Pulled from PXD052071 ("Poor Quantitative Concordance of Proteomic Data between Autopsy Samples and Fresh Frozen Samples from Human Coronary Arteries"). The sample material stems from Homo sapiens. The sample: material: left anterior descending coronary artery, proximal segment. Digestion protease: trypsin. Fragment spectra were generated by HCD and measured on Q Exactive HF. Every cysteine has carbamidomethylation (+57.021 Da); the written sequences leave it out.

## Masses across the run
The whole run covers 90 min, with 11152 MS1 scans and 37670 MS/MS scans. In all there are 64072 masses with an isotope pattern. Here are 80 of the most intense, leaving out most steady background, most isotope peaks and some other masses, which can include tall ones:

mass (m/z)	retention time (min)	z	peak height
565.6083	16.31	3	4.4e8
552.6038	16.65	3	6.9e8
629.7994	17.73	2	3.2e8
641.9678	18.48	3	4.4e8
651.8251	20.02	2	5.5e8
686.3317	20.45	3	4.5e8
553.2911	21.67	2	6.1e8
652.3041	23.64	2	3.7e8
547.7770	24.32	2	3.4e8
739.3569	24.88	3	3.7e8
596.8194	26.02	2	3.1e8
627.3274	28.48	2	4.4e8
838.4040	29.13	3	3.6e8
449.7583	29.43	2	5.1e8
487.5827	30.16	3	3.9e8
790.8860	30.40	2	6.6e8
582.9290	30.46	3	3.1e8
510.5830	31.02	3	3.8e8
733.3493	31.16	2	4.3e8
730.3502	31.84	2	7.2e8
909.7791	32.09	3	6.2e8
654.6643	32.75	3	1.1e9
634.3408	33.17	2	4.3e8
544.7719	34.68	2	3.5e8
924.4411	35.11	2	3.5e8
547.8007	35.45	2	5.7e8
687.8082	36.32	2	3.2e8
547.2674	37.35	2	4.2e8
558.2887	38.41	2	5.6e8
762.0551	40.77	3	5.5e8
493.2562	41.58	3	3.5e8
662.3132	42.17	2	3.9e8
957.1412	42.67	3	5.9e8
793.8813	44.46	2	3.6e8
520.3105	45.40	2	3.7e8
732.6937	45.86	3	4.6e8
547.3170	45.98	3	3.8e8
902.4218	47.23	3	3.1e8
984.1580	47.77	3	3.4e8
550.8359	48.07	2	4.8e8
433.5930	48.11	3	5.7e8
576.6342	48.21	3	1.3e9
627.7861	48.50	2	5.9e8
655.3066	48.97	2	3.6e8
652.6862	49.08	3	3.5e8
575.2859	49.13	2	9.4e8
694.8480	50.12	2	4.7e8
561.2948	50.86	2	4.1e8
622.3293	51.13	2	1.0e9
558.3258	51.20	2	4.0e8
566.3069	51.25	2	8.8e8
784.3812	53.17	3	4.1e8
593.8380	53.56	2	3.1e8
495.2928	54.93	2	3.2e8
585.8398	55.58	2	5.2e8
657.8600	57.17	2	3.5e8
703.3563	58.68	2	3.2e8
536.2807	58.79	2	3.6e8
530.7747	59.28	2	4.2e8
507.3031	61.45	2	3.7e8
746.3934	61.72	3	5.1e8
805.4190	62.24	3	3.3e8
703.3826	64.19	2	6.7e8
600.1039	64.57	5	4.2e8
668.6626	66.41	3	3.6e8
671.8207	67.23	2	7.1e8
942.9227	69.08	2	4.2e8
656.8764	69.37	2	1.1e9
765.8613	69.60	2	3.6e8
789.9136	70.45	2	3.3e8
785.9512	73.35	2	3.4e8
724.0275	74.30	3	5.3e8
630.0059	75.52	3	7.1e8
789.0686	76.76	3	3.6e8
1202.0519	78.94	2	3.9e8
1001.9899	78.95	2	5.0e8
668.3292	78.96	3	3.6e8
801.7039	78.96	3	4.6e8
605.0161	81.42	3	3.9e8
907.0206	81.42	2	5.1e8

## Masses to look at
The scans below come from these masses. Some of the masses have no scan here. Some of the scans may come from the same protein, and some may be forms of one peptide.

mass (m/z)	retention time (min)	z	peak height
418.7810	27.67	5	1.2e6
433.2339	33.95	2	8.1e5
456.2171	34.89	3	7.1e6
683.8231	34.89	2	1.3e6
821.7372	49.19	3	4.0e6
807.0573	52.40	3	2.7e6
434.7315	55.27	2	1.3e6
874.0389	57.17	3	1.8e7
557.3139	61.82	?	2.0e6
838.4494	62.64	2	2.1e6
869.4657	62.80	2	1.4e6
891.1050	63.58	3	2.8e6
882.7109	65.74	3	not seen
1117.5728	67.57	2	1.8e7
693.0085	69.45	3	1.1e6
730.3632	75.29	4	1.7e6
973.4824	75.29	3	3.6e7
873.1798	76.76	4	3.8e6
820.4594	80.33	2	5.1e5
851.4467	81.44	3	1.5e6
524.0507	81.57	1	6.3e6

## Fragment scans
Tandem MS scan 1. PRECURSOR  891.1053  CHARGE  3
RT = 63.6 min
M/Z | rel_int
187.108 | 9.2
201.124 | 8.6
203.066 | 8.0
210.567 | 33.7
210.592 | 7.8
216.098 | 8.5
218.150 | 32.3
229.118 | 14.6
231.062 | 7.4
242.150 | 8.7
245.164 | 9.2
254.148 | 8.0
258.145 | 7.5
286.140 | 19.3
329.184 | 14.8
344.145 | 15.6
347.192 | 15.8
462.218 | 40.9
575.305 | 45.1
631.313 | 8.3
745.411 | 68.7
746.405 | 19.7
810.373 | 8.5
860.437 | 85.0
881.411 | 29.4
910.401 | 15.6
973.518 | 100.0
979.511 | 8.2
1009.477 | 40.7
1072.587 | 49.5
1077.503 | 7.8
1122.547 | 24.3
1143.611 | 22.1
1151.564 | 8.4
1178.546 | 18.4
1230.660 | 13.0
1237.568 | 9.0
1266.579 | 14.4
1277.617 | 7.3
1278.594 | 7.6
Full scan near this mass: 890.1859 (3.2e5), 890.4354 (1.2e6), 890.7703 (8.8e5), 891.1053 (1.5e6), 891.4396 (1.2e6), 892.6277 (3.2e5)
First choice: VSQAESHAAQLN(+0.98)DSSAVLDGILDEAK selected as M+2
Estimated probability: 0.70
Other contenders: VSQAESHAAQLNDSSAVLDGILDEAK selected as M+3 0.20
Protein: Laminin subunit alpha-2 (LAMA2, P24043)
Fragment matches (top candidate):
973.518: y(9)
860.437: y(8)
745.411: y(7)
1072.587: y(10)
575.305: y(5)
462.218: y(4)
1009.477: b(10)
218.150: y(2)
881.411: b(9)
1122.547: b(11)
1143.611: y(11)
286.140: internal LDG
347.192: y(3)
344.145: internal LN(+0.98)D
329.184: y(3)-H2O
229.118: internal LN(+0.98)
1230.660: y(12)
187.108: b(2)
1237.568: b(12)
242.150: internal QL
201.124: y(2)-NH3
810.373: b(8)
216.098: internal SQ
203.066: internal DS
258.145: internal SAV
231.062: internal N(+0.98)D

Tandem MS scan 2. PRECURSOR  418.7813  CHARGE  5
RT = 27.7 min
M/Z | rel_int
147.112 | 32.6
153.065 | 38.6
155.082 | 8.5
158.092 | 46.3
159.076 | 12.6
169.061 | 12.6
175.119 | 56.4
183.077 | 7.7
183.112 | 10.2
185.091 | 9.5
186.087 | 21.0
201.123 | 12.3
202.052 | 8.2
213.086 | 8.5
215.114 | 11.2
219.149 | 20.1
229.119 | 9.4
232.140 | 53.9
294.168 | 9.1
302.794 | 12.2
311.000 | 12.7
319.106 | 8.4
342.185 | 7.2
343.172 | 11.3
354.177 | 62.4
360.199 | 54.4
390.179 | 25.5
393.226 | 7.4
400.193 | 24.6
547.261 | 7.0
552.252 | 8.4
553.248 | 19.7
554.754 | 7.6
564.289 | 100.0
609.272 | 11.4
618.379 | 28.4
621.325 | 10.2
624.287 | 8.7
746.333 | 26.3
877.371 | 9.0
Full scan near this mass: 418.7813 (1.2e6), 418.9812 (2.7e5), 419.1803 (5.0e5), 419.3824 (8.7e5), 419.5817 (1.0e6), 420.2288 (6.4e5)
First choice: RHEEGHMLN(+0.98)CTCFGQGR
Estimated probability: 0.90
Protein: Fibronectin (FN1, P02751)
Fragment matches:
564.289: y(5)
175.119: y(1)
360.199: y(3)
232.140: y(2)
158.092: y(1)-NH3
746.333: b(6)
390.179: internal FGQG
400.193: y(4)-NH3
186.087: internal GQ
553.248: b(9)^2
201.123: internal LN(+0.98)-CO
609.272: b(5)
343.172: y(3)-NH3
215.114: y(2)-NH3
229.119: internal LN(+0.98)
294.168: b(2)
877.371: b(7)
552.252: b(4)
547.261: y(5)-NH3

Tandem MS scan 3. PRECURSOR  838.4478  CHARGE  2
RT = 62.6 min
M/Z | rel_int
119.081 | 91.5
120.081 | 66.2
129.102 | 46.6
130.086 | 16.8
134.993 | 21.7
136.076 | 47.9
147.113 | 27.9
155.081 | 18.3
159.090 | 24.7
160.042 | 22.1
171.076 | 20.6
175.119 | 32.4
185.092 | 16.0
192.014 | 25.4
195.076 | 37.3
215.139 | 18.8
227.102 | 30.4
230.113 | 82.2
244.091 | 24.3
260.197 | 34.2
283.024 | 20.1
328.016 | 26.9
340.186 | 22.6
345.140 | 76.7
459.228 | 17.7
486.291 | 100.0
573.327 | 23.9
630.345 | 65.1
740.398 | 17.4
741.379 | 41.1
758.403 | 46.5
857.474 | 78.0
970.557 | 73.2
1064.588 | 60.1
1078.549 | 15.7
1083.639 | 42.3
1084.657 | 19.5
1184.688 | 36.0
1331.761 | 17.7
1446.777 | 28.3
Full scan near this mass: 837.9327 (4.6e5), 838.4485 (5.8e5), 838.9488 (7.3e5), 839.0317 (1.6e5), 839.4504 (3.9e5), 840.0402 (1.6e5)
First choice: TQN(+0.98)FTLLVQGSPELK
Estimated probability: 0.99
Protein: Basal cell adhesion molecule (BCAM, P50895)
Fragment matches:
486.291: y(4)
230.113: b(2)
857.474: y(8)
345.140: b(3)
970.557: y(9)
120.081: immonium F
630.345: y(6)
129.102: y(1)-H2O
758.403: y(7)
1083.639: y(10)
741.379: y(7)-NH3
1184.688: y(11)
260.197: y(2)
227.102: internal PE
1446.777: y(13)
147.113: y(1)
244.091: internal QN(+0.98)
573.327: y(5)
340.186: internal PEL
215.139: internal TL
1331.761: y(12)
740.398: y(7)-H2O
130.086: y(1)-NH3
185.092: internal SP

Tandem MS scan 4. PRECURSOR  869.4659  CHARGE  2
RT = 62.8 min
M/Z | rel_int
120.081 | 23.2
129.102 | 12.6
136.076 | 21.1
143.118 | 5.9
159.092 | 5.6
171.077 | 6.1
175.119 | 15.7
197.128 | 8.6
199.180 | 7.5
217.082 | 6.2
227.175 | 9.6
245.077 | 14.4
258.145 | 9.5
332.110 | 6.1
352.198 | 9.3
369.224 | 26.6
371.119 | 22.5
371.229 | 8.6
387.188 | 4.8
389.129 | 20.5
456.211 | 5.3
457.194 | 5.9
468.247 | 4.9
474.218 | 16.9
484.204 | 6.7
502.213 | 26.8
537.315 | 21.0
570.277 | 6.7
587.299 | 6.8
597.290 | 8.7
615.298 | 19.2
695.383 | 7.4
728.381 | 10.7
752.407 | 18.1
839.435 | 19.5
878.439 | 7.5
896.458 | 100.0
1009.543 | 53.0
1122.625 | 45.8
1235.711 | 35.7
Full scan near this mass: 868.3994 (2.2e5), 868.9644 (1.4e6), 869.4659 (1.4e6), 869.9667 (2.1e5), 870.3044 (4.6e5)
First choice: N(+0.98)ESGIILLGSGGTPAPPR selected as M+1
Estimated probability: 0.90
Protein: Laminin subunit alpha-2 (LAMA2, P24043)
Fragment matches:
896.458: y(10)
1009.543: y(11)
1122.625: y(12)
1235.711: y(13)
502.213: b(5)
369.224: y(3)
371.119: b(4)-H2O
537.315: y(5)
389.129: b(4)
839.435: y(9)
615.298: b(6)
752.407: y(8)
474.218: a(5)
175.119: y(1)
245.077: b(2)
728.381: b(7)
227.175: internal II
258.145: internal SGI
352.198: y(3)-NH3
597.290: b(6)-H2O
371.229: internal SGII
199.180: internal II-CO
878.439: y(10)-H2O
695.383: y(7)
587.299: a(6)
484.204: b(5)-H2O
217.082: a(2)
332.110: b(3)
387.188: internal ESGI

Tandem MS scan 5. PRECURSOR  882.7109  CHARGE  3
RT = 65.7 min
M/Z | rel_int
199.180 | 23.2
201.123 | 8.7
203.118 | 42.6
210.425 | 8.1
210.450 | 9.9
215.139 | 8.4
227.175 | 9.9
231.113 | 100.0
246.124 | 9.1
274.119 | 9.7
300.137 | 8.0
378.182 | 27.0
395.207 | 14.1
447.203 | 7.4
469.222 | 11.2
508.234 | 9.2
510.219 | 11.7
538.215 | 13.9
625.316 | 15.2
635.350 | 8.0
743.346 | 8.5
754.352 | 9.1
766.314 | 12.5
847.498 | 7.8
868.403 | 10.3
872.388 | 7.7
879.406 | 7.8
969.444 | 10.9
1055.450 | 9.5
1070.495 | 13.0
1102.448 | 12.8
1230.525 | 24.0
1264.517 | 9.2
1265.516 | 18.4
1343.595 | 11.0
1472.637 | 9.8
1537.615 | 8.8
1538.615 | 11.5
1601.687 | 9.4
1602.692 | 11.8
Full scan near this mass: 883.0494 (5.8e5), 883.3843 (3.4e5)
First choice: (+26.02)-FGFCPMAAHEEICTTNEGVMYR
Estimated probability: 0.90
Protein: Fibronectin (FN1, P02751)
Fragment matches:
231.113: b(2)
203.118: a(2)
378.182: b(3)
1230.525: y(10)
625.316: y(5)
538.215: b(4)
1070.495: y(9)
766.314: b(6)
1602.692: y(13) iso1
510.219: a(4)
469.222: y(3)
1343.595: y(11)
969.444: y(8)
868.403: y(7)
1472.637: y(12)
1601.687: y(13)
508.234: internal PMAAH
754.352: y(6)
300.137: internal PMA

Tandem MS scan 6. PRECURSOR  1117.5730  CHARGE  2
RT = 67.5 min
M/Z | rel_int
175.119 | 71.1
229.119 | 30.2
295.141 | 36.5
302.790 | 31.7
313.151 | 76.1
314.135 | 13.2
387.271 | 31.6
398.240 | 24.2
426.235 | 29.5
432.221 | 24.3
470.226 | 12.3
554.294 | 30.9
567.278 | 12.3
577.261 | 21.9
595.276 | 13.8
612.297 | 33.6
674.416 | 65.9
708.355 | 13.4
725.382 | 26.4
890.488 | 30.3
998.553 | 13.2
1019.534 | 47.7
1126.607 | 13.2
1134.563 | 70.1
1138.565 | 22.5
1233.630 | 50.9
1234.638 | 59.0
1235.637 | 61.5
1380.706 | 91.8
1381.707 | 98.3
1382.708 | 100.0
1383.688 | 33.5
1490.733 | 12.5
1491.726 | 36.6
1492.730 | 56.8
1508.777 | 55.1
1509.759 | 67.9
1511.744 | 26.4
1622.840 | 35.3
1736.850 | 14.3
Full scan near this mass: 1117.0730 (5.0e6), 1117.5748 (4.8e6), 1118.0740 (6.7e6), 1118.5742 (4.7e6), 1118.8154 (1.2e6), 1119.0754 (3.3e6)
First choice: LDAPTNLQFVN(+0.98)ETDSTVLVR selected as M+1
Estimated probability: 0.90
Protein: Fibronectin (FN1, P02751)
Fragment matches:
1382.708: y(12) iso2
1381.707: y(12) iso1
1380.706: y(12)
313.151: internal PTN
175.119: y(1)
1134.563: y(10)
674.416: y(6)
1235.637: y(11) iso2
1234.638: y(11) iso1
1492.730: y(13)-NH3 iso1
1233.630: y(11)
1019.534: y(9)
1491.726: y(13)-NH3
295.141: internal PTN-H2O
612.297: b(6)
387.271: y(3)
554.294: internal PTNLQ
890.488: y(8)
229.119: b(2)
426.235: internal PTNL
725.382: b(7)
595.276: b(6)-NH3
708.355: b(7)-NH3
1490.733: y(13)-H2O

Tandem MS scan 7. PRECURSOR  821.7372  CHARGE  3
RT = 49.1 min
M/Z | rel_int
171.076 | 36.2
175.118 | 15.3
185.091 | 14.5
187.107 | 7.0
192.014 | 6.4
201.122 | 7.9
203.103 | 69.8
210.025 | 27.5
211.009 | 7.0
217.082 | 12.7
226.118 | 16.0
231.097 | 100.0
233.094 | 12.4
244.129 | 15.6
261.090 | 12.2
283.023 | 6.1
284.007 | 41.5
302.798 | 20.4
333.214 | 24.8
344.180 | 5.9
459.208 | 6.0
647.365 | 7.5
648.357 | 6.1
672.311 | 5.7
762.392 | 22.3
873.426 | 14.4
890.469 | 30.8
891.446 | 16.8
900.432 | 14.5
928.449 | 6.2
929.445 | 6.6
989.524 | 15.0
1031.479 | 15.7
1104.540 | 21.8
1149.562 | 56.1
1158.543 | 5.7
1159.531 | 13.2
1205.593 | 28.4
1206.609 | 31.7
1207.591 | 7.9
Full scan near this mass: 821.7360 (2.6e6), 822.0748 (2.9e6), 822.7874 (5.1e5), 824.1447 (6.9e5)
First choice: TEIDKPSQ(+0.98)MQVTDVQDNSISVK
Estimated probability: 0.95
Protein: Fibronectin (FN1, P02751)
Fragment matches:
231.097: b(2)
203.103: a(2)
890.469: y(8)
1205.593: y(11)
333.214: y(3)
762.392: y(7)
1104.540: y(10)
1031.479: b(9)
244.129: internal DK
989.524: y(9)
185.091: internal PS
900.432: b(8)
873.426: y(8)-NH3
1159.531: b(10)
217.082: internal SQ(+0.98)
233.094: internal Q(+0.98)M-CO
261.090: internal Q(+0.98)M
201.122: internal VT
647.365: y(6)
187.107: internal SV
459.208: b(4)
344.180: b(3)

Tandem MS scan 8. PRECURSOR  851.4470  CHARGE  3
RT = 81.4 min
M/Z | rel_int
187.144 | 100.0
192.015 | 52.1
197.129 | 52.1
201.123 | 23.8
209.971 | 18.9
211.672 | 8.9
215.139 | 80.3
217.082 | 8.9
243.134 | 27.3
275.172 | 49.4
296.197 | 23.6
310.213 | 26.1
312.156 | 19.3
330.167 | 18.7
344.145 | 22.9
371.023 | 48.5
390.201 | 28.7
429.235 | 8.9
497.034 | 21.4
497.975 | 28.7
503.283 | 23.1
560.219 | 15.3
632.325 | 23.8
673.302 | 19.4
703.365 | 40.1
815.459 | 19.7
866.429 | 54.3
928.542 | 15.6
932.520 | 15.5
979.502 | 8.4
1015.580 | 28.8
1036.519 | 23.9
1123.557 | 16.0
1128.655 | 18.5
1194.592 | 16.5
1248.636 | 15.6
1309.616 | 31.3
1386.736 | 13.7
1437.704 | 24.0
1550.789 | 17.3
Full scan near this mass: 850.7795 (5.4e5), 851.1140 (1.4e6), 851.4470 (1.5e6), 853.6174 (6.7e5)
First choice: LTLSELDDIIKN(+0.98)ASGIYAEIDGAK selected as M+2
Estimated probability: 0.90
Protein: Laminin subunit alpha-4 (LAMA4, Q16363)
Fragment matches:
187.144: a(2)
215.139: b(2)
866.429: y(8)
197.129: b(2)-H2O
275.172: y(3)
703.365: y(7)
1309.616: y(13)
390.201: y(4)
243.134: internal EL
310.213: b(3)-H2O
1437.704: y(14)
1036.519: y(10)
201.123: y(2)-NH3
632.325: y(6)
503.283: y(5)
344.145: internal LDD
312.156: internal LSE-H2O
330.167: internal LSE
1550.789: y(15)
1194.592: y(12)
1123.557: y(11)
217.082: internal SE
979.502: y(9)

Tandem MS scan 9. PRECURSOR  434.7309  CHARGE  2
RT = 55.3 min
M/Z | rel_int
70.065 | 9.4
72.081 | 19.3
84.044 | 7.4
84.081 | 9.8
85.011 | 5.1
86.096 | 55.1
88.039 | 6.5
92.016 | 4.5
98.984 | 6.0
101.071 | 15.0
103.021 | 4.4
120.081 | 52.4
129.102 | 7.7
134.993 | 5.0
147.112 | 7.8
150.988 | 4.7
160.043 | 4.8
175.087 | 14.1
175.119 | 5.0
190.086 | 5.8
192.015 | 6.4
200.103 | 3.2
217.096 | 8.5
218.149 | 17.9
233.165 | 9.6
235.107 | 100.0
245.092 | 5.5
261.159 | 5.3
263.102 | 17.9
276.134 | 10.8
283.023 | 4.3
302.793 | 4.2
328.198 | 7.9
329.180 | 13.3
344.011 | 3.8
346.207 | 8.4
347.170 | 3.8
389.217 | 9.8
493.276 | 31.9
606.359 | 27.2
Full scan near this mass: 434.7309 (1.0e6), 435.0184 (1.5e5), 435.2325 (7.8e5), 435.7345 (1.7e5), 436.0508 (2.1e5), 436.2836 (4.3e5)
First choice: DFLFQAK
Estimated probability: 0.99
Protein: Cytokine receptor-like factor 1 (CRLF1, O75462)
Fragment matches:
235.107: a(2)
86.096: immonium L/I
120.081: immonium F
493.276: y(4)
606.359: y(5)
263.102: b(2)
218.149: y(2)
101.071: immonium Q
329.180: y(3)-NH3
276.134: internal FQ
84.081: immonium K-NH3
389.217: internal LFQ
233.165: internal FL-CO
346.207: y(3)
328.198: y(3)-H2O
147.112: y(1)
129.102: y(1)-H2O
84.044: immonium Q-NH3
88.039: a(1)
245.092: b(2)-H2O
261.159: internal FL
347.170: internal FQA
200.103: internal QA

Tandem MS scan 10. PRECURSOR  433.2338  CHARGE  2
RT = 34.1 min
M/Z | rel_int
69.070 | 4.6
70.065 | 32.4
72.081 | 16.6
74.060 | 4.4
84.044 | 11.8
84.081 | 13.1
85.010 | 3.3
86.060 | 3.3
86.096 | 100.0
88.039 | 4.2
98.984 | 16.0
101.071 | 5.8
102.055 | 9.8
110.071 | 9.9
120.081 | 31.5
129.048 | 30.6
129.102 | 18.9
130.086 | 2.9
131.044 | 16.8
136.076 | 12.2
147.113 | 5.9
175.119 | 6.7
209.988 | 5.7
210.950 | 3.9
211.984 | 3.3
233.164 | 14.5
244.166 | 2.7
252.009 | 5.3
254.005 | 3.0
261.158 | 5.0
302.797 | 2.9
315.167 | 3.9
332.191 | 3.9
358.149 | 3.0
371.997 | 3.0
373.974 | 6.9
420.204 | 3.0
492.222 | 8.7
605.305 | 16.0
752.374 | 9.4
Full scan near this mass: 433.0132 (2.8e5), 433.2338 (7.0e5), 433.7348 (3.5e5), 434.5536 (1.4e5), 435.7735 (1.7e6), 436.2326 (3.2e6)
First choice: IFLCQGK
Estimated probability: 0.99
Protein: Cell surface glycoprotein MUC18 (MCAM, P43121)
Fragment matches:
86.096: immonium L/I
120.081: immonium F
129.102: y(1)-H2O
605.305: y(5)
233.164: a(2)
84.081: immonium K-NH3
84.044: immonium Q-NH3
752.374: y(6)
492.222: y(4)
147.113: y(1)
101.071: immonium Q
261.158: b(2)
315.167: y(3)-NH3
332.191: y(3)
130.086: y(1)-NH3

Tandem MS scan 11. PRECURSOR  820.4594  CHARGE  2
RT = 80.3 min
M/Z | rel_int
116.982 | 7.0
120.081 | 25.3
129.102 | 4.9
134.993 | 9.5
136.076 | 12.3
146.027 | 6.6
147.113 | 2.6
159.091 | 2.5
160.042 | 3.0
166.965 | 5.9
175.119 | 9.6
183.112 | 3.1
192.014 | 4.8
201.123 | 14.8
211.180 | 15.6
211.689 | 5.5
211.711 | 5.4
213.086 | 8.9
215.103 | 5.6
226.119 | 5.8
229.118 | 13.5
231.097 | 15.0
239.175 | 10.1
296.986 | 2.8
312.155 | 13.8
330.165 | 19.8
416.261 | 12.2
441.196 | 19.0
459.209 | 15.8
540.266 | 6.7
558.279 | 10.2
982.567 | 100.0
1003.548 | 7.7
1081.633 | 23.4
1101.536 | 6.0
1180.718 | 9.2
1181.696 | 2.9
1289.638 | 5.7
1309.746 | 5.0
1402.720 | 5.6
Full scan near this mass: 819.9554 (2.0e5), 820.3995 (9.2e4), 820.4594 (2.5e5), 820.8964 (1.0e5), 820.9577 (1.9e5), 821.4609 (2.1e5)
First choice: N(+0.98)LTEVVPQLLDQLR selected as M+1
Estimated probability: 0.90
Protein: Laminin subunit alpha-4 (LAMA4, Q16363)
Fragment matches:
982.567: y(8)
1081.633: y(9)
330.165: b(3)
441.196: b(4)-H2O
459.209: b(4)
231.097: internal TE
201.123: a(2)
312.155: b(3)-H2O
229.118: b(2)
416.261: y(3)
558.279: b(5)
175.119: y(1)
213.086: internal TE-H2O
540.266: b(5)-H2O
226.119: internal PQ
1309.746: y(11)

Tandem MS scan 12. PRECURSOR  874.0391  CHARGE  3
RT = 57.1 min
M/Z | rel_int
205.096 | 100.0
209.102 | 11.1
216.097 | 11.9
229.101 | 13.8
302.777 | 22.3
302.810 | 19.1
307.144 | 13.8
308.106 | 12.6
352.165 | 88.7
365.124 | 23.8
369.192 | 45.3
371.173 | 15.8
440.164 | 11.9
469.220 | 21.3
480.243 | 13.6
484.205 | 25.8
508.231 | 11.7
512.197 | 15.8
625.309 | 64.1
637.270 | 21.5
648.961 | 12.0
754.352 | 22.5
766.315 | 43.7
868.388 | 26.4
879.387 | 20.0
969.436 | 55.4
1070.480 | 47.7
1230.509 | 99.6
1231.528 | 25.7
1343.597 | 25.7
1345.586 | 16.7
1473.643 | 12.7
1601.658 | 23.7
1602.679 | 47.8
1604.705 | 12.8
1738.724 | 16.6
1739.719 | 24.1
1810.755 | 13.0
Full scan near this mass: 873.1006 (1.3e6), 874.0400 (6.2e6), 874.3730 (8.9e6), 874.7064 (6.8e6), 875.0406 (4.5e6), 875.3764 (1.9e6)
Relative to scan 5, this peptide measures about 26.02 Da lighter. Shared peaks include scan 5's y(5), y(6), y(7), y(8), y(9), y(10), y(11) and y(13). Shifted by that mass: scan 5's b(2) to 205.096, b(3) to 352.165, b(4) to 512.197.
First choice: FGFCPMAAHEEICTTNEGVMYR
Estimated probability: 0.99
Protein: Fibronectin (FN1, P02751)
Fragment matches:
205.096: b(2)
1230.509: y(10)
352.165: b(3)
625.309: y(5)
969.436: y(8)
1070.480: y(9)
868.388: y(7)
1343.597: y(11)
1739.719: y(14) iso1
365.124: internal GFC
1601.658: y(13)
754.352: y(6)
637.270: internal PMAAHE
469.220: y(3)
1738.724: y(14)
512.197: b(4)
371.173: internal PMAA
308.106: internal FC
216.097: internal TN
508.231: internal PMAAH
209.102: internal AH

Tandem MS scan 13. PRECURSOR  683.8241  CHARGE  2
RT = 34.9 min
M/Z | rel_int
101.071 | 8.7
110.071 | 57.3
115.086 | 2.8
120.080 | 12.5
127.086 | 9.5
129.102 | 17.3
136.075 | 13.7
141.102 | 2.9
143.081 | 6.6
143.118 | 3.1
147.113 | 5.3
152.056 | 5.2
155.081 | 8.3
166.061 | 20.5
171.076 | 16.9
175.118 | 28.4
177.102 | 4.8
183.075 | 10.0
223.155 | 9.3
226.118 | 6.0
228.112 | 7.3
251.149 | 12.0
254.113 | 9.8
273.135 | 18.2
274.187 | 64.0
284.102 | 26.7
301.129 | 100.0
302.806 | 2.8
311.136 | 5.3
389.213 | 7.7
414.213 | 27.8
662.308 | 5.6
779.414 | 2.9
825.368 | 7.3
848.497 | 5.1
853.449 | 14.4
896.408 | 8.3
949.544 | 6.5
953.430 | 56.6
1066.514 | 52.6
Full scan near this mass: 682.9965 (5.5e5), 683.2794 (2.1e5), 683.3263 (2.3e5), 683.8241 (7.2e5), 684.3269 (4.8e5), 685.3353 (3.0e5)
First choice: YHLGAYTGDDVR
Estimated probability: 0.99
Protein: Tryptase beta-2 (TPSB2, P20231) (or a close relative)
Fragment matches:
301.129: b(2)
274.187: y(2)
110.071: immonium H
953.430: y(9)
1066.514: y(10)
175.118: y(1)
414.213: b(3)
273.135: a(2)
136.075: immonium Y
251.149: internal HL
223.155: internal HL-CO
896.408: y(8)
389.213: y(3)
825.368: y(7)
662.308: y(6)

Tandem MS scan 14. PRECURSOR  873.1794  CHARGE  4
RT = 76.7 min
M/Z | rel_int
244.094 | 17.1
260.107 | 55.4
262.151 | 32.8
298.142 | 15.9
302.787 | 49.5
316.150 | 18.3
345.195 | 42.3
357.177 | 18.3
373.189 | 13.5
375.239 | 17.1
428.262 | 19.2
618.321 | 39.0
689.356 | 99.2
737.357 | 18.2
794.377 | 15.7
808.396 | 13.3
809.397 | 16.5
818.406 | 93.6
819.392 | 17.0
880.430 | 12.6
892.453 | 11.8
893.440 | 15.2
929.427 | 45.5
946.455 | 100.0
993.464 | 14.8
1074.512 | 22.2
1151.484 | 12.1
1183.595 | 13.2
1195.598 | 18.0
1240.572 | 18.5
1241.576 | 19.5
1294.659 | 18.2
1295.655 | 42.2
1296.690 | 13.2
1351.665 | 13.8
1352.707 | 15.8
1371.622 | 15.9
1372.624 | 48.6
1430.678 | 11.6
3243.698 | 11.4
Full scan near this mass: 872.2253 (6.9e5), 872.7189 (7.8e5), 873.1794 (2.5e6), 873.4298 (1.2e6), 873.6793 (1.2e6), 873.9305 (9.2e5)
First choice: LSN(+0.98)LSNLSHDLVQEAIDHAQDLQQEANELSR selected as M+1
Estimated probability: 0.90
Protein: Laminin subunit alpha-4 (LAMA4, Q16363)
Fragment matches:
946.455: y(8)
689.356: y(6)
818.406: y(7)
929.427: y(8)-NH3
1295.655: b(12) iso1
618.321: y(5)
262.151: y(2)
1074.512: y(9)
316.150: b(3)
357.177: internal VQE
1294.659: b(12)
1195.598: b(11)
375.239: y(3)
244.094: internal QD
298.142: b(3)-H2O
1430.678: y(12)

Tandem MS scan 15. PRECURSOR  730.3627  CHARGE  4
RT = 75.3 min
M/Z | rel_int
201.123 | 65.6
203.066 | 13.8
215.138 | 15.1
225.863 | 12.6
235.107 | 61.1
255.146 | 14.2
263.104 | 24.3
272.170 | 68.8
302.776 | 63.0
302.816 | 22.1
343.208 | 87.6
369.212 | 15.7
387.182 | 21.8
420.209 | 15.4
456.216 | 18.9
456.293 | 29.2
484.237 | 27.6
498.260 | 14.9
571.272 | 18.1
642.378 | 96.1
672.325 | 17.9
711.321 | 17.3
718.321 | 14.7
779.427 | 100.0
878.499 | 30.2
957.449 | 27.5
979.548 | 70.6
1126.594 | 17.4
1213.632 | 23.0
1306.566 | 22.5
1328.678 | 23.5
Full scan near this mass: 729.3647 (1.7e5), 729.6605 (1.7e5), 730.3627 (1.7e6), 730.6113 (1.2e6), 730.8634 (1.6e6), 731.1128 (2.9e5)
First choice: TGLDSPTGIDFSDITANSFTVHWIAPR
Estimated probability: 0.99
Protein: Fibronectin (FN1, P02751)
Fragment matches:
779.427: y(6)
642.378: y(5)
343.208: y(3)
979.548: y(8)
272.170: y(2)
201.123: internal TV
235.107: internal FS
878.499: y(7)
456.293: y(4)
484.237: internal PTGID
957.449: b(10)
263.104: internal DF
1213.632: y(10)
1306.566: b(13)
387.182: b(4)
456.216: b(5)-H2O
571.272: b(6)
672.325: b(7)
1126.594: y(9)
711.321: b(8)-H2O
369.212: internal PTGI
215.138: internal IT
255.146: y(2)-NH3
203.066: internal DS

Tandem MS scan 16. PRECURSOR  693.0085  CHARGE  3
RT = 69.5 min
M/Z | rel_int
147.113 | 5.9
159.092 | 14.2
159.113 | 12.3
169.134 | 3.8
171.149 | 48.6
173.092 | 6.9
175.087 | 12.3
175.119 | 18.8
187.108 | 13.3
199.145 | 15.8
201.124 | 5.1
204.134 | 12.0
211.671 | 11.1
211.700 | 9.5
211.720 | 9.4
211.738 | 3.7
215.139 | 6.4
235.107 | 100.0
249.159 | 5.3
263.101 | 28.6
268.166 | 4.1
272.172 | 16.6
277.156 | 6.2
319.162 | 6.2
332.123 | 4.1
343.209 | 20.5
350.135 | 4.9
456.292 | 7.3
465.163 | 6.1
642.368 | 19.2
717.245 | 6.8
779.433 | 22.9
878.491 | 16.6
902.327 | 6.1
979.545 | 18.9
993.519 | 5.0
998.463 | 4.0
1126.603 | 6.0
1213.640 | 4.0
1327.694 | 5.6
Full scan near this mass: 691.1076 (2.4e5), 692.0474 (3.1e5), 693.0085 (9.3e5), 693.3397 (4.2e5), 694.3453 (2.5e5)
Compared with scan 15, this peptide measures about 841.42 Da lighter. Shared peaks include that scan's y(3), y(4), y(5), y(6), y(7), y(8), y(9) and y(10).
First choice: DFSDITANSFTVHWIAPR
Estimated probability: 0.99
Protein: Fibronectin (FN1, P02751)
Fragment matches:
235.107: a(2)
263.101: b(2)
779.433: y(6)
343.209: y(3)
642.368: y(5)
979.545: y(8)
175.119: y(1)
878.491: y(7)
272.172: y(2)
159.092: immonium W
456.292: y(4)
173.092: internal TA
215.139: internal IT
465.163: b(4)
1126.603: y(9)
1327.694: y(11)
201.124: internal TV
350.135: b(3)
332.123: b(3)-H2O
1213.640: y(10)

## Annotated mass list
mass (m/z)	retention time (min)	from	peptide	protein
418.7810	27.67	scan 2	RHEEGHMLN(+0.98)CTCFGQGR	FN1
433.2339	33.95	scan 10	IFLCQGK	MCAM
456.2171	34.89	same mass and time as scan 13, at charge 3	YHLGAYTGDDVR	TPSB2 (or a close relative)
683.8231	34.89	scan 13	YHLGAYTGDDVR	TPSB2 (or a close relative)
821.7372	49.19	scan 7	TEIDKPSQ(+0.98)MQVTDVQDNSISVK	FN1
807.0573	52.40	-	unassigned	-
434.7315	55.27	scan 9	DFLFQAK	CRLF1
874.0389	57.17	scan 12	FGFCPMAAHEEICTTNEGVMYR	FN1
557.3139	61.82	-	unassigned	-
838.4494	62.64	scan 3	TQN(+0.98)FTLLVQGSPELK	BCAM
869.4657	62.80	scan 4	N(+0.98)ESGIILLGSGGTPAPPR selected as M+1	LAMA2
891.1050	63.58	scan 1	VSQAESHAAQLN(+0.98)DSSAVLDGILDEAK selected as M+2 (uncertain)	LAMA2
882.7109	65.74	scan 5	(+26.02)-FGFCPMAAHEEICTTNEGVMYR	FN1
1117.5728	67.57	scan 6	LDAPTNLQFVN(+0.98)ETDSTVLVR selected as M+1	FN1
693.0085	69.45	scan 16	DFSDITANSFTVHWIAPR	FN1
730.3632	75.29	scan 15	TGLDSPTGIDFSDITANSFTVHWIAPR	FN1
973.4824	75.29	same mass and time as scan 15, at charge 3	TGLDSPTGIDFSDITANSFTVHWIAPR	FN1
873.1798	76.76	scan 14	LSN(+0.98)LSNLSHDLVQEAIDHAQDLQQEANELSR selected as M+1	LAMA4
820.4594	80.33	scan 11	N(+0.98)LTEVVPQLLDQLR selected as M+1	LAMA4
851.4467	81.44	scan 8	LTLSELDDIIKN(+0.98)ASGIYAEIDGAK selected as M+2	LAMA4
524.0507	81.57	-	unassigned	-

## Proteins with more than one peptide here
- Scans 1 and 4: 2 peptides of Laminin subunit alpha-2 (LAMA2, P24043). These scans cover residues 1890-1915 and 2558-2575 of its 3122 residues.
- Scans 2, 5, 6, 7, 12, 15 and 16: 6 peptides of Fibronectin (FN1, P02751). These scans cover residues 458-479, 534-550, 997-1016, 1447-1473 and 1631-1652 of its 2477 residues.
- Scans 8, 11 and 14: 3 peptides of Laminin subunit alpha-4 (LAMA4, Q16363). These scans cover residues 546-569, 576-606 and 787-800 of its 1823 residues.